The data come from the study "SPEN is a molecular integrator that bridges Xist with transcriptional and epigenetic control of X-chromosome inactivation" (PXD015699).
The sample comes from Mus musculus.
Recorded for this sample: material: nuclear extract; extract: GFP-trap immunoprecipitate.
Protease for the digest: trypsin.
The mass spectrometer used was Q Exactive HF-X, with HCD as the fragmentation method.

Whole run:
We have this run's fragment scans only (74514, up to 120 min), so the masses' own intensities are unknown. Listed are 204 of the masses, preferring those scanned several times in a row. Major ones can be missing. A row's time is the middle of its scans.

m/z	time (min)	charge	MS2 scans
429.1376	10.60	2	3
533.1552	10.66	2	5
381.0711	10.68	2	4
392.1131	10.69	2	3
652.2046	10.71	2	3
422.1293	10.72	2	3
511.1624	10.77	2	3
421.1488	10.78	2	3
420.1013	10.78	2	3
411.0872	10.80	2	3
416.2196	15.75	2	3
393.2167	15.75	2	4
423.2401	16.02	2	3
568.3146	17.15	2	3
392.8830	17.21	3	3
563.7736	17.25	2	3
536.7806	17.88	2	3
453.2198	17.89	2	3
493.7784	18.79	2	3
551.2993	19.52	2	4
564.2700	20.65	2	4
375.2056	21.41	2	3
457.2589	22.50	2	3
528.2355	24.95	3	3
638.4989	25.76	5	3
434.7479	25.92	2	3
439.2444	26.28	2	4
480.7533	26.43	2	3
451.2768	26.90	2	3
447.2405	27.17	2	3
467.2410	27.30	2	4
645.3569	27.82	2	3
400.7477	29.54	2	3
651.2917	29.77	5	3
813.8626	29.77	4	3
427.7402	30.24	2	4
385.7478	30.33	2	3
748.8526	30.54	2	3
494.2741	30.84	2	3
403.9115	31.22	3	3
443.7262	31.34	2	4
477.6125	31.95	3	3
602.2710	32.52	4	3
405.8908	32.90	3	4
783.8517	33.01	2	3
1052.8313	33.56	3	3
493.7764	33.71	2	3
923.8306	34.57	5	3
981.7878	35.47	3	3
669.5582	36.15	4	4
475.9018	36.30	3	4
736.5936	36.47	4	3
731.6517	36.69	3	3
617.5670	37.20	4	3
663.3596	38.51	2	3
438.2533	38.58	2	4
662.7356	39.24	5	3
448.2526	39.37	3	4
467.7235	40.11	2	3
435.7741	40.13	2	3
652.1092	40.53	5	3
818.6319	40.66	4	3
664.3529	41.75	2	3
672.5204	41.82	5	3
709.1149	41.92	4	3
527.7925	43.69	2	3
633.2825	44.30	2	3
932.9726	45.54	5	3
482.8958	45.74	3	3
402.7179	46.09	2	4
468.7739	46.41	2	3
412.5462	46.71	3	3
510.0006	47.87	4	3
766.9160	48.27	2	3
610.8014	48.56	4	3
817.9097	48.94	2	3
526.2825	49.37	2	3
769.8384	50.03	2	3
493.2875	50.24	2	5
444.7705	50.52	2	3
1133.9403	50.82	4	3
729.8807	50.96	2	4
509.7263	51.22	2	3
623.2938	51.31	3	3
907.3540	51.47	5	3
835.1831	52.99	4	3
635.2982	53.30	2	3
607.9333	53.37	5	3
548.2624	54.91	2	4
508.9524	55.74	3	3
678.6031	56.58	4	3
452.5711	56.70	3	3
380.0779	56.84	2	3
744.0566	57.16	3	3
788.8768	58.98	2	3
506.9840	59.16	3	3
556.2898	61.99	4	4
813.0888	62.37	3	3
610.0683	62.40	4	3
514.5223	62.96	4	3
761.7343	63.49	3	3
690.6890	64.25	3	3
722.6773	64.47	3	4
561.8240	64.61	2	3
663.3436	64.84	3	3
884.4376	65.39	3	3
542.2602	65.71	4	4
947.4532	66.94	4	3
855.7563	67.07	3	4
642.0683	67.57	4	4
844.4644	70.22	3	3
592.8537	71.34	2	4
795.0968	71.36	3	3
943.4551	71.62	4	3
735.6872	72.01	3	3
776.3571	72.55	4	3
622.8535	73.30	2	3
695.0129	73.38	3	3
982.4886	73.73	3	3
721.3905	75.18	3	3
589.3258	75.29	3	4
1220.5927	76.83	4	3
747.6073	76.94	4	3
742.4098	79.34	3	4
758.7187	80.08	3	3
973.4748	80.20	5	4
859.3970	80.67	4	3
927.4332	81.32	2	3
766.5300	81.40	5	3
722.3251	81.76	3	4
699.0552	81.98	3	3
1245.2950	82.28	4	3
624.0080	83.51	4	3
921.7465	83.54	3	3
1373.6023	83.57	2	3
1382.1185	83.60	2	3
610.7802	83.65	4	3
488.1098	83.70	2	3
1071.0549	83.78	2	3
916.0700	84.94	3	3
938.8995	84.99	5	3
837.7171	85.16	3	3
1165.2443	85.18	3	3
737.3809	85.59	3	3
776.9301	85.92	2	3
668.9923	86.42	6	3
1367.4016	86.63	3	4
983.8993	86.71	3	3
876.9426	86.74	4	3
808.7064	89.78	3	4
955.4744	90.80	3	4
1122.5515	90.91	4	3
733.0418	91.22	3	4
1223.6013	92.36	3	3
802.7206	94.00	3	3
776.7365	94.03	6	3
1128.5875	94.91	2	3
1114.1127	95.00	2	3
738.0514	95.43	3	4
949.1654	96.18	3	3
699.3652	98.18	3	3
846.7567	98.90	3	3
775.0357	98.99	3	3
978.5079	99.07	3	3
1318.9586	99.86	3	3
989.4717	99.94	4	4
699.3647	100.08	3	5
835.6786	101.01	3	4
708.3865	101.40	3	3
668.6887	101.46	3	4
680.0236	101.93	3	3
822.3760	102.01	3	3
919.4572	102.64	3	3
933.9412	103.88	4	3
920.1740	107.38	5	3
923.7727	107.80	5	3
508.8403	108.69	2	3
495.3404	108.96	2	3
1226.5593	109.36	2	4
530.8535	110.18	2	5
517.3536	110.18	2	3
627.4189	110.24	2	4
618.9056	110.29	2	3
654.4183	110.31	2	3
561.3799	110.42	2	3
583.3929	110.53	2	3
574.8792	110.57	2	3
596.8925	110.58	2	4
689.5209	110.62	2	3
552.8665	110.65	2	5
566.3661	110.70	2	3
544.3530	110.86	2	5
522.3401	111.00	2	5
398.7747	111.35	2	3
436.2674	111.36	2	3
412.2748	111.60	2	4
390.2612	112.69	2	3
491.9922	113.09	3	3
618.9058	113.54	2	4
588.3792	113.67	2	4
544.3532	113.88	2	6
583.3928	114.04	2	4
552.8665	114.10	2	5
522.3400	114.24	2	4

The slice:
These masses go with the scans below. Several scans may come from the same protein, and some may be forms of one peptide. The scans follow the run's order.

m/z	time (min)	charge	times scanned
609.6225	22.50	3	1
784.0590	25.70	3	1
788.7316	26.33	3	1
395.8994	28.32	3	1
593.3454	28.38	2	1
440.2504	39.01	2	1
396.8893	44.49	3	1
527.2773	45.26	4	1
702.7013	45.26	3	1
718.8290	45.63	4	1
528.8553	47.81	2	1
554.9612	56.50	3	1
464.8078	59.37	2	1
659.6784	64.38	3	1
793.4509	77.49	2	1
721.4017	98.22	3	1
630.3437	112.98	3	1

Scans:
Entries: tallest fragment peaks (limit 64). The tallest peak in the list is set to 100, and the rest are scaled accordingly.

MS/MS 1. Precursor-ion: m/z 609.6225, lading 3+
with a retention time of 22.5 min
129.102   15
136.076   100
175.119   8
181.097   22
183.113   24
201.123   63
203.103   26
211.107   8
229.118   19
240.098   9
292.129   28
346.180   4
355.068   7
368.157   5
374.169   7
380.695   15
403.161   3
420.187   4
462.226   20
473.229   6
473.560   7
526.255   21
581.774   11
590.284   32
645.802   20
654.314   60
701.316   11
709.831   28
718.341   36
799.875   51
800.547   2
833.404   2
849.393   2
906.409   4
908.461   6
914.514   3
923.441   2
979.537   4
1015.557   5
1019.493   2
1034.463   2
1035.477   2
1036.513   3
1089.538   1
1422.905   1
Likeliest peptide: EVYQQQQYGSGGRGNR [99%]
Source protein: Heterogeneous nuclear ribonucleoprotein A/B (Hnrnpab, Q99020)
What each peak is:
m/z 175.119: y1
m/z 346.180: y3
m/z 380.695: y8++
m/z 923.441: y9
m/z 462.226: y9++
m/z 526.255: y10++
m/z 590.284: y11++
m/z 654.314: y12++
m/z 718.341: y13++
m/z 799.875: y14++
m/z 229.118: b2
m/z 906.409: y9-NH3
m/z 581.774: y11-NH3++
m/z 645.802: y12-NH3++
m/z 709.831: y13-NH3++
m/z 211.107: b2-H2O
m/z 374.169: b3-H2O
m/z 201.123: a2
m/z 292.129: internal YQ
m/z 420.187: internal YQQ
m/z 136.076: imm. Y

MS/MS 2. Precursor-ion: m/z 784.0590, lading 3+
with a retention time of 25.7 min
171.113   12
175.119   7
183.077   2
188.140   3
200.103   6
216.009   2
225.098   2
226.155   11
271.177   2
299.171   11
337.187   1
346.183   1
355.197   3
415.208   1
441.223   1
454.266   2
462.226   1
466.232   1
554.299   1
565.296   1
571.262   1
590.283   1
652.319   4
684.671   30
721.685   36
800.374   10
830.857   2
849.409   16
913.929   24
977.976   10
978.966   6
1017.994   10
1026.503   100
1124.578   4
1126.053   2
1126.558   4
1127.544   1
Against scan 1, this peptide measures about 523.31 Da heavier. The peaks in common include scan 1's y1, y3, y9++ and y11++.
Likeliest peptide: VAQPKEVYQQQQYGSGGRGNR [99%]
Source protein: Heterogeneous nuclear ribonucleoprotein A/B (Hnrnpab, Q99020)
What each peak is:
m/z 175.119: y1
m/z 346.183: y3
m/z 462.226: y9++
m/z 590.283: y11++
m/z 849.409: y15++
m/z 913.929: y16++
m/z 977.976: y17++
m/z 1026.503: y18++
m/z 684.671: y18+++
m/z 1126.053: y20++
m/z 171.113: b2
m/z 299.171: b3
m/z 1017.994: y18-NH3++
m/z 271.177: a3
m/z 200.103: internal AQ
m/z 226.155: internal PK
m/z 337.187: internal PKE-H2O
m/z 355.197: internal PKE
m/z 454.266: internal PKEV
m/z 1126.558: y20++ isotope

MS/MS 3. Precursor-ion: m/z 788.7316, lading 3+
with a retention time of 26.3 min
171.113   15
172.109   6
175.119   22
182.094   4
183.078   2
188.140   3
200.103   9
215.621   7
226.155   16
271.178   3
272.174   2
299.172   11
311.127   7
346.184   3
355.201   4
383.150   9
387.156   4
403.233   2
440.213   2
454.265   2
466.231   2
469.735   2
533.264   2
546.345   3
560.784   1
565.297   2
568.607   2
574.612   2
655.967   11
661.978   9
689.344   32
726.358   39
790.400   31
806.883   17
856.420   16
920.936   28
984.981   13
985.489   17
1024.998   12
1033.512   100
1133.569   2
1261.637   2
Likeliest peptide: VAQPKEVYQQQQYGSGGR(me)GNR [35%]
Source protein: Heterogeneous nuclear ribonucleoprotein A/B (Hnrnpab, Q99020), if the peptide is right
What each peak is:
m/z 175.119: y1
m/z 346.184: y3
m/z 533.264: y10++
m/z 806.883: y14++
m/z 856.420: y15++
m/z 920.936: y16++
m/z 984.981: y17++
m/z 1033.512: y18++
m/z 689.344: y18+++
m/z 171.113: b2
m/z 299.172: b3
m/z 1024.998: y18-NH3++
m/z 271.178: a3
m/z 172.109: internal AQ-CO
m/z 200.103: internal AQ
m/z 226.155: internal PK
m/z 355.201: internal PKE
m/z 454.265: internal PKEV
m/z 985.489: y17++ isotope

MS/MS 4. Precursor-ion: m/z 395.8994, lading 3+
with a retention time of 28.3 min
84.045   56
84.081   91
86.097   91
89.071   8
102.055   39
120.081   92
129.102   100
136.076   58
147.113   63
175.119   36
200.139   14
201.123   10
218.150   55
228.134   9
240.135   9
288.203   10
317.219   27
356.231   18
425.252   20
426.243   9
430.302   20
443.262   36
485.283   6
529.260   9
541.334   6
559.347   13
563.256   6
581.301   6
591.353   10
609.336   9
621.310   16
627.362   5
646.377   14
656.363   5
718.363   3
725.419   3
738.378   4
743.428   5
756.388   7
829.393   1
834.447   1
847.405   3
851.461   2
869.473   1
Likeliest peptide: KQVSPSELVAK [99%]
Source protein: BEN domain-containing protein 3 (Bend3, Q6PAL0)
What each peak is:
m/z 147.113: y1
m/z 218.150: y2
m/z 317.219: y3
m/z 430.302: y4
m/z 559.347: y5
m/z 646.377: y6
m/z 743.428: y7
m/z 356.231: b3
m/z 443.262: b4
m/z 756.388: b7
m/z 869.473: b8
m/z 129.102: y1-H2O
m/z 200.139: y2-H2O
m/z 201.123: y2-NH3
m/z 541.334: y5-H2O
m/z 725.419: y7-H2O
m/z 240.135: b2-NH3
m/z 120.081: b2-H2O++
m/z 425.252: b4-H2O
m/z 609.336: b6-H2O
m/z 738.378: b7-H2O
m/z 851.461: b8-H2O
m/z 228.134: internal QV
m/z 84.045: imm. E-H2O
m/z 84.081: imm. K-NH3
m/z 86.097: imm. L/I
m/z 102.055: imm. E

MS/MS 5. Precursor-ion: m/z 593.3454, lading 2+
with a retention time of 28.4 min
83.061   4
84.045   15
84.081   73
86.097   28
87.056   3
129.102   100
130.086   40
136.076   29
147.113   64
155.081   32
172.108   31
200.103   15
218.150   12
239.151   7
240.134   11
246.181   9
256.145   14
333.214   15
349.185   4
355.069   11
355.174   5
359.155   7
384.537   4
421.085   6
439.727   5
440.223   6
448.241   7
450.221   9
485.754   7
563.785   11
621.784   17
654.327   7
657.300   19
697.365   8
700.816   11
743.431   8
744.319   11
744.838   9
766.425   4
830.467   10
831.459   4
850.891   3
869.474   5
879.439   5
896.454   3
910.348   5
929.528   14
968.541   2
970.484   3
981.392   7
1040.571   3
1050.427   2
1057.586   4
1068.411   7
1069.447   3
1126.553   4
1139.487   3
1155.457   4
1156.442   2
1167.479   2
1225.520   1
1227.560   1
Same neutral mass as scan 4, in a different charge state and at about the same time. Shared peaks include scan 4's b8, y1, y2 and y7.
Likeliest peptide: KQVSPSELVAK [99%]
Source protein: BEN domain-containing protein 3 (Bend3, Q6PAL0)
What each peak is:
m/z 147.113: y1
m/z 218.150: y2
m/z 743.431: y7
m/z 830.467: y8
m/z 929.528: y9
m/z 1057.586: y10
m/z 869.474: b8
m/z 968.541: b9
m/z 129.102: y1-H2O
m/z 130.086: y1-NH3
m/z 1040.571: y10-NH3
m/z 239.151: b2-H2O
m/z 240.134: b2-NH3
m/z 84.045: imm. E-H2O
m/z 84.081: imm. K-NH3
m/z 86.097: imm. L/I

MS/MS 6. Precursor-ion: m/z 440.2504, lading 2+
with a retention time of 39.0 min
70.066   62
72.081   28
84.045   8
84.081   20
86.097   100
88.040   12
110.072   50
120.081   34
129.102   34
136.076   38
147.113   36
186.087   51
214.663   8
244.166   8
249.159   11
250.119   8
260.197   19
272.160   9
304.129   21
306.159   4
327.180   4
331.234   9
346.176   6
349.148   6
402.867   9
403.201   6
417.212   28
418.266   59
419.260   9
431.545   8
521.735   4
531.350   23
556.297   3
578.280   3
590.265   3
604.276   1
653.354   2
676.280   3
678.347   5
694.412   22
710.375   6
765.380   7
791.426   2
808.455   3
Likeliest peptide: ANYISALK [99%]
Source protein: Protein ELYS (Ahctf1, Q8CJF7)
What each peak is:
m/z 147.113: y1
m/z 260.197: y2
m/z 331.234: y3
m/z 418.266: y4
m/z 531.350: y5
m/z 694.412: y6
m/z 808.455: y7
m/z 186.087: b2
m/z 349.148: b3
m/z 129.102: y1-H2O
m/z 791.426: y7-NH3
m/z 272.160: internal ISA
m/z 84.081: imm. K-NH3
m/z 86.097: imm. L/I
m/z 136.076: imm. Y

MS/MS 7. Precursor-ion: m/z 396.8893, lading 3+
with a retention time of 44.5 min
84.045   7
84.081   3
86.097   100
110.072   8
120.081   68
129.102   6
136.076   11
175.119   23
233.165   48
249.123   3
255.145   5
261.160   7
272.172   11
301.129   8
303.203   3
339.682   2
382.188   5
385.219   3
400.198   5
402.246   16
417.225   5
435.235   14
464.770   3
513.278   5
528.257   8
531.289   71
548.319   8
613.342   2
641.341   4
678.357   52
Likeliest peptide: HYVQLLYPR [99%]
Source protein: BEN domain-containing protein 3 (Bend3, Q6PAL0)
What each peak is:
m/z 175.119: y1
m/z 272.172: y2
m/z 435.235: y3
m/z 548.319: y4
m/z 301.129: b2
m/z 400.198: b3
m/z 528.257: b4
m/z 641.341: b5
m/z 255.145: y2-NH3
m/z 417.225: y3-H2O
m/z 531.289: y4-NH3
m/z 382.188: b3-H2O
m/z 613.342: a5
m/z 84.045: imm. Q-NH3
m/z 86.097: imm. L/I
m/z 110.072: imm. H
m/z 136.076: imm. Y

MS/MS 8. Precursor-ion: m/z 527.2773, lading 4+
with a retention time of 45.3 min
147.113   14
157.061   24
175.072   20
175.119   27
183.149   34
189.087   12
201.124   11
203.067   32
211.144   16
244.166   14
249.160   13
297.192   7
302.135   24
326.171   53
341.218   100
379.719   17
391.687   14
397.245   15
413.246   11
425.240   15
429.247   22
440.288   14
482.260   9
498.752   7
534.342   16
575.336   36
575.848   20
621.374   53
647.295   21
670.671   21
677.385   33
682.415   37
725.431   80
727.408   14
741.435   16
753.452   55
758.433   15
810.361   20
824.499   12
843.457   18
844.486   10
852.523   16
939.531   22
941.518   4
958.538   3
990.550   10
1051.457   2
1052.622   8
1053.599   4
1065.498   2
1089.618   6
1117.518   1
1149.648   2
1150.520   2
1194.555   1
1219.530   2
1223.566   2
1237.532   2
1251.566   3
Likeliest peptide: TSDKNTYFPLDVPAKGPQK [99%]
Source protein: Protein ELYS (Ahctf1, Q8CJF7)
What each peak is:
m/z 147.113: y1
m/z 429.247: y4
m/z 725.431: y7
m/z 824.499: y8
m/z 939.531: y9
m/z 1052.622: y10
m/z 575.336: y11++
m/z 189.087: b2
m/z 647.295: b6
m/z 810.361: b7
m/z 297.192: internal PAK
m/z 326.171: internal PLD
m/z 425.240: internal PLDV

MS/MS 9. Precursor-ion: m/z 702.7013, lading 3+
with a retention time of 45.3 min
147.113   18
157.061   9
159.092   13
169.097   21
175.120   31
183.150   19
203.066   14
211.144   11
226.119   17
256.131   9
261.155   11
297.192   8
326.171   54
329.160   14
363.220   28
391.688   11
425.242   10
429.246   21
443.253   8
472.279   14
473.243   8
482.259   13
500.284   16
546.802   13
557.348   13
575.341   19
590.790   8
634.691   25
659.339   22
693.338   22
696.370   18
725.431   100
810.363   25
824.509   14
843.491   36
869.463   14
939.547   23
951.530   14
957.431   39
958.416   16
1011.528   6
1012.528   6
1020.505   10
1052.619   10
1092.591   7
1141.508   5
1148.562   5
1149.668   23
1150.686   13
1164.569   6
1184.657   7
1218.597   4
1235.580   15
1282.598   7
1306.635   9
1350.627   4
Same neutral mass as scan 8, in a different charge state and at about the same time. Shared peaks include scan 8's b7, y1, y4, y7, y8, y10 and y11++.
Likeliest peptide: TSDKNTYFPLDVPAKGPQK [90%]
Source protein: Protein ELYS (Ahctf1, Q8CJF7)
What each peak is:
m/z 147.113: y1
m/z 429.246: y4
m/z 557.348: y5
m/z 725.431: y7
m/z 363.220: y7++
m/z 824.509: y8
m/z 1052.619: y10
m/z 1149.668: y11
m/z 575.341: y11++
m/z 810.363: b7
m/z 957.431: b8
m/z 1282.598: b11
m/z 297.192: internal PAK
m/z 326.171: internal PLD
m/z 425.242: internal PLDV
m/z 473.243: internal FPLD

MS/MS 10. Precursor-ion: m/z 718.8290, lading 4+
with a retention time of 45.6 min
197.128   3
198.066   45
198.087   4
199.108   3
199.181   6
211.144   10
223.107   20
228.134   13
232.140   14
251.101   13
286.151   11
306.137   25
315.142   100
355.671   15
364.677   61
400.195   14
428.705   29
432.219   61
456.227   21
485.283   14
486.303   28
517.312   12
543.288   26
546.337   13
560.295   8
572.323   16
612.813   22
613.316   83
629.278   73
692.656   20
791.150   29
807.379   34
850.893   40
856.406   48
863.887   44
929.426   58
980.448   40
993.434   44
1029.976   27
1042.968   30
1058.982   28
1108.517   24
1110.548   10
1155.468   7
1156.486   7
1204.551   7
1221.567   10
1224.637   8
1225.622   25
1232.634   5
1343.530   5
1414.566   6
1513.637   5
Likeliest peptide: no peptide assigned

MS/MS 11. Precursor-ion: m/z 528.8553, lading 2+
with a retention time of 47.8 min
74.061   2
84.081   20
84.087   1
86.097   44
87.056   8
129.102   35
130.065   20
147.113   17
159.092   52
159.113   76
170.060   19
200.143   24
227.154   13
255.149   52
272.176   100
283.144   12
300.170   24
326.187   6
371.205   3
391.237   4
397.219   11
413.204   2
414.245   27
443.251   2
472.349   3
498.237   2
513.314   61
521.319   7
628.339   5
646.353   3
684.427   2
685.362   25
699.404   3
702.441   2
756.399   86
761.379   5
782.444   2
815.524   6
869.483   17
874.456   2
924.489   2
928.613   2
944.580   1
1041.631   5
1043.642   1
Likeliest peptide: KLLTEVILK [90%]
Source protein: Phenylalanine--tRNA ligase alpha subunit (Farsa, Q8C0C7)
What each peak is:
m/z 147.113: y1
m/z 472.349: y4
m/z 702.441: y6
m/z 815.524: y7
m/z 928.613: y8
m/z 684.427: b6
m/z 129.102: y1-H2O
m/z 74.061: imm. T
m/z 84.081: imm. K-NH3
m/z 86.097: imm. L/I

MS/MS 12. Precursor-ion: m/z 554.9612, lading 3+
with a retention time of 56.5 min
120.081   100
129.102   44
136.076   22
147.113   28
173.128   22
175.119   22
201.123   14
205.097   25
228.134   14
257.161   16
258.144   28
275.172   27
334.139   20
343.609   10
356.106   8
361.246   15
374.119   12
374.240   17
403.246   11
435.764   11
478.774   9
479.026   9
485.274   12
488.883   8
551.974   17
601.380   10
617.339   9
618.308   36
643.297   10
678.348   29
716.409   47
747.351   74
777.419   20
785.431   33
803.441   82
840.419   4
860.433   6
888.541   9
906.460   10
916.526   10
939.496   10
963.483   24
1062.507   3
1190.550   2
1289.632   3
Likeliest peptide: VFRVVDSIEDEVQK [99%]
Source protein: Phenylalanine--tRNA ligase alpha subunit (Farsa, Q8C0C7)
What each peak is:
m/z 147.113: y1
m/z 275.172: y2
m/z 374.240: y3
m/z 618.308: y5
m/z 747.351: y6
m/z 860.433: y7
m/z 1062.507: y9
m/z 403.246: b3
m/z 601.380: b5
m/z 716.409: b6
m/z 803.441: b7
m/z 916.526: b8
m/z 1289.632: b11
m/z 129.102: y1-H2O
m/z 257.161: y2-H2O
m/z 258.144: y2-NH3
m/z 485.274: y4-H2O
m/z 785.431: b7-H2O
m/z 173.128: internal SI-CO
m/z 201.123: internal SI
m/z 228.134: internal VQ
m/z 374.119: internal EDE
m/z 120.081: imm. F

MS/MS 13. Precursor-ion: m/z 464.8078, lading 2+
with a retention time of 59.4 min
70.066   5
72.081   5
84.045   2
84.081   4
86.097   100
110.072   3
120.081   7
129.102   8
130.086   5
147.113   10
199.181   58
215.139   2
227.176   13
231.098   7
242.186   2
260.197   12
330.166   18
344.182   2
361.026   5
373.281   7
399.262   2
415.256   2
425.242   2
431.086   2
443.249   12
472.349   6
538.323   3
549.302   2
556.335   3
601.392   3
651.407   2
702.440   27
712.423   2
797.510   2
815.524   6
Compared with scan 11, this peptide measures about 128.10 Da lighter. Recurring here: that scan's y1, y4, y6 and y7. Shifted by that mass: that scan's b6 to 556.335 (b5 here).
Likeliest peptide: LLTEVILK [99%]
Source protein: Phenylalanine--tRNA ligase alpha subunit (Farsa, Q8C0C7)
What each peak is:
m/z 147.113: y1
m/z 260.197: y2
m/z 373.281: y3
m/z 472.349: y4
m/z 601.392: y5
m/z 702.440: y6
m/z 815.524: y7
m/z 227.176: b2
m/z 556.335: b5
m/z 129.102: y1-H2O
m/z 130.086: y1-NH3
m/z 242.186: y2-H2O
m/z 797.510: y7-H2O
m/z 399.262: y7-H2O++
m/z 538.323: b5-H2O
m/z 651.407: b6-H2O
m/z 199.181: a2
m/z 215.139: internal LT
m/z 231.098: internal TE
m/z 330.166: internal TEV
m/z 344.182: internal LTE
m/z 443.249: internal LTEV
m/z 72.081: imm. V
m/z 84.045: imm. E-H2O
m/z 84.081: imm. K-NH3
m/z 86.097: imm. L/I

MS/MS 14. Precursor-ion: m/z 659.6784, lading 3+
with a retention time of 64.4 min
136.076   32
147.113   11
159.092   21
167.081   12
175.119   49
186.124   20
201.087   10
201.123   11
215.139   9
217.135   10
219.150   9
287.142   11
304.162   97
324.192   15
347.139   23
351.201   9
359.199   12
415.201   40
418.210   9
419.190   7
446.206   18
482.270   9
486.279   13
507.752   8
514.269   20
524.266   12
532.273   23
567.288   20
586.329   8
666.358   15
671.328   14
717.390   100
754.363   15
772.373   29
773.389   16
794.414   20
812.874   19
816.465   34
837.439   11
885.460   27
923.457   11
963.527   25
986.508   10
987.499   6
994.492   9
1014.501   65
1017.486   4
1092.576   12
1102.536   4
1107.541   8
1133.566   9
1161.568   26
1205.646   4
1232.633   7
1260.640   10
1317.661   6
Likeliest peptide: NDRVWTLEFVGKLDER [99%]
Source protein: BEN domain-containing protein 3 (Bend3, Q6PAL0)
What each peak is:
m/z 175.119: y1
m/z 304.162: y2
m/z 419.190: y3
m/z 532.273: y4
m/z 717.390: y6
m/z 359.199: y6++
m/z 816.465: y7
m/z 963.527: y8
m/z 482.270: y8++
m/z 1092.576: y9
m/z 1205.646: y10
m/z 671.328: b5
m/z 772.373: b6
m/z 885.460: b7
m/z 1014.501: b8
m/z 507.752: b8++
m/z 1161.568: b9
m/z 1260.640: b10
m/z 1317.661: b11
m/z 837.439: b14++
m/z 514.269: y4-H2O
m/z 754.363: b6-H2O
m/z 986.508: a8
m/z 186.124: internal GK
m/z 215.139: internal TL
m/z 159.092: imm. W

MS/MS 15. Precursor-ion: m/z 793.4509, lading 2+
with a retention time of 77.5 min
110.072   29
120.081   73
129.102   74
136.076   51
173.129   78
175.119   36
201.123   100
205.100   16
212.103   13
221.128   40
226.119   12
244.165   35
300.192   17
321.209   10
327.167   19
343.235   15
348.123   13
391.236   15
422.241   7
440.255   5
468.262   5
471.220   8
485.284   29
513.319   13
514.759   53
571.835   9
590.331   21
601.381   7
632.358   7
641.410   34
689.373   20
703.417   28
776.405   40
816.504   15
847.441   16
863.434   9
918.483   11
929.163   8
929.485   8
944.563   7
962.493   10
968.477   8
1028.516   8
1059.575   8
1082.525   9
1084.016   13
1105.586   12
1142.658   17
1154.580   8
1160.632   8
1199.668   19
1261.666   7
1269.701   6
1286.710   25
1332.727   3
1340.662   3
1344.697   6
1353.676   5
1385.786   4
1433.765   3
Likeliest peptide: SLVSGPTQILAQFPK [99%]
Source protein: BRCA2-interacting transcriptional repressor EMSY (Emsy, Q8BMB0)
What each peak is:
m/z 244.165: y2
m/z 391.236: y3
m/z 590.331: y5
m/z 703.417: y6
m/z 816.504: y7
m/z 944.563: y8
m/z 1142.658: y10
m/z 571.835: y10++
m/z 1199.668: y11
m/z 1286.710: y12
m/z 1385.786: y13
m/z 201.123: b2
m/z 300.192: b3
m/z 129.102: y1-H2O
m/z 1269.701: y12-NH3
m/z 173.129: a2
m/z 327.167: internal PTQ
m/z 440.255: internal PTQI
m/z 120.081: imm. F

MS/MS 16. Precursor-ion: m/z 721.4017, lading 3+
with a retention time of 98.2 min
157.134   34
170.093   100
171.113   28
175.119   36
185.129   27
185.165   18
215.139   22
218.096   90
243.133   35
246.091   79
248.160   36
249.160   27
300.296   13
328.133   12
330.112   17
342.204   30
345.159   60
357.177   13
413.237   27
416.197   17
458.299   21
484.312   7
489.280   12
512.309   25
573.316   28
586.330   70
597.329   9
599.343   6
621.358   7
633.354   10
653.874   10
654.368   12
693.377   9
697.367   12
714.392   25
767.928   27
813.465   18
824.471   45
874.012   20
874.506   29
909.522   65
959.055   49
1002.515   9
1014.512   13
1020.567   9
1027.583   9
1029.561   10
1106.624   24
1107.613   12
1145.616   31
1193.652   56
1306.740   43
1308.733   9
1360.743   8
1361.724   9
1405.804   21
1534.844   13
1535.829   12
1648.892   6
Likeliest peptide: NMVAVLEVISSLERYPITK [99%]
Source protein: Mediator of RNA polymerase II transcription subunit 26 (Med26, Q7TN02)
What each peak is:
m/z 248.160: y2
m/z 458.299: y4
m/z 621.358: y5
m/z 1106.624: y9
m/z 1193.652: y10
m/z 597.329: y10++
m/z 1306.740: y11
m/z 653.874: y11++
m/z 1405.804: y12
m/z 1534.844: y13
m/z 767.928: y13++
m/z 824.471: y14++
m/z 874.012: y15++
m/z 909.522: y16++
m/z 959.055: y17++
m/z 246.091: b2
m/z 345.159: b3
m/z 416.197: b4
m/z 328.133: b3-NH3
m/z 218.096: a2
m/z 171.113: internal VA
m/z 215.139: internal IT
m/z 243.133: internal LE
m/z 342.204: internal VLE
m/z 413.237: internal AVLE

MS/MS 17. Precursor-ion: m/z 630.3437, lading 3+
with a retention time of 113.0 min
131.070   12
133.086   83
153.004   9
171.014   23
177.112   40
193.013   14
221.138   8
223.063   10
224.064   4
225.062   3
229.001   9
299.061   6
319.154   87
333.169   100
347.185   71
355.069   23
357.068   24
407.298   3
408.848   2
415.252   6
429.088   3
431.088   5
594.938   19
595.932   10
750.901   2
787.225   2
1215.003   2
Likeliest peptide: no confident match

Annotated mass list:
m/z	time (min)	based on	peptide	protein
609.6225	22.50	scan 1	EVYQQQQYGSGGRGNR	Hnrnpab
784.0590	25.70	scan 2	VAQPKEVYQQQQYGSGGRGNR	Hnrnpab
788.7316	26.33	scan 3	VAQPKEVYQQQQYGSGGR(me)GNR (only a guess)	Hnrnpab, if the peptide is right
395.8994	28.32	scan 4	KQVSPSELVAK	Bend3
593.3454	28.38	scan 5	KQVSPSELVAK	Bend3
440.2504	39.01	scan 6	ANYISALK	Ahctf1
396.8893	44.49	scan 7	HYVQLLYPR	Bend3
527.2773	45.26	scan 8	TSDKNTYFPLDVPAKGPQK	Ahctf1
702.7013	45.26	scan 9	TSDKNTYFPLDVPAKGPQK	Ahctf1
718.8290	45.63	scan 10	unknown	-
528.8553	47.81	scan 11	KLLTEVILK	Farsa
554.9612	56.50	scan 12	VFRVVDSIEDEVQK	Farsa
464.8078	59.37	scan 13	LLTEVILK	Farsa
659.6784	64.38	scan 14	NDRVWTLEFVGKLDER	Bend3
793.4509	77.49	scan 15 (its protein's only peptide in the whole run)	SLVSGPTQILAQFPK	Emsy (rests on one peptide)
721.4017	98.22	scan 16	NMVAVLEVISSLERYPITK	Med26
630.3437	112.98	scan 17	unknown	-

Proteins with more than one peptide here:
- Scans 1 and 2: 2 peptides of Heterogeneous nuclear ribonucleoprotein A/B (Hnrnpab, Q99020). These scans cover residues 233-253 of its 285 residues. Scan 3 may belong here too.
- Scans 4, 5, 7 and 14: 3 peptides of BEN domain-containing protein 3 (Bend3, Q6PAL0). These scans cover residues 226-236, 613-621 and 624-639 of its 825 residues.
- Scans 6, 8 and 9: 2 peptides of Protein ELYS (Ahctf1, Q8CJF7). These scans cover residues 962-969 and 1277-1295 of its 2243 residues.
- Scans 11, 12 and 13: 3 peptides of Phenylalanine--tRNA ligase alpha subunit (Farsa, Q8C0C7). These scans cover residues 125-138 and 163-171 of its 508 residues.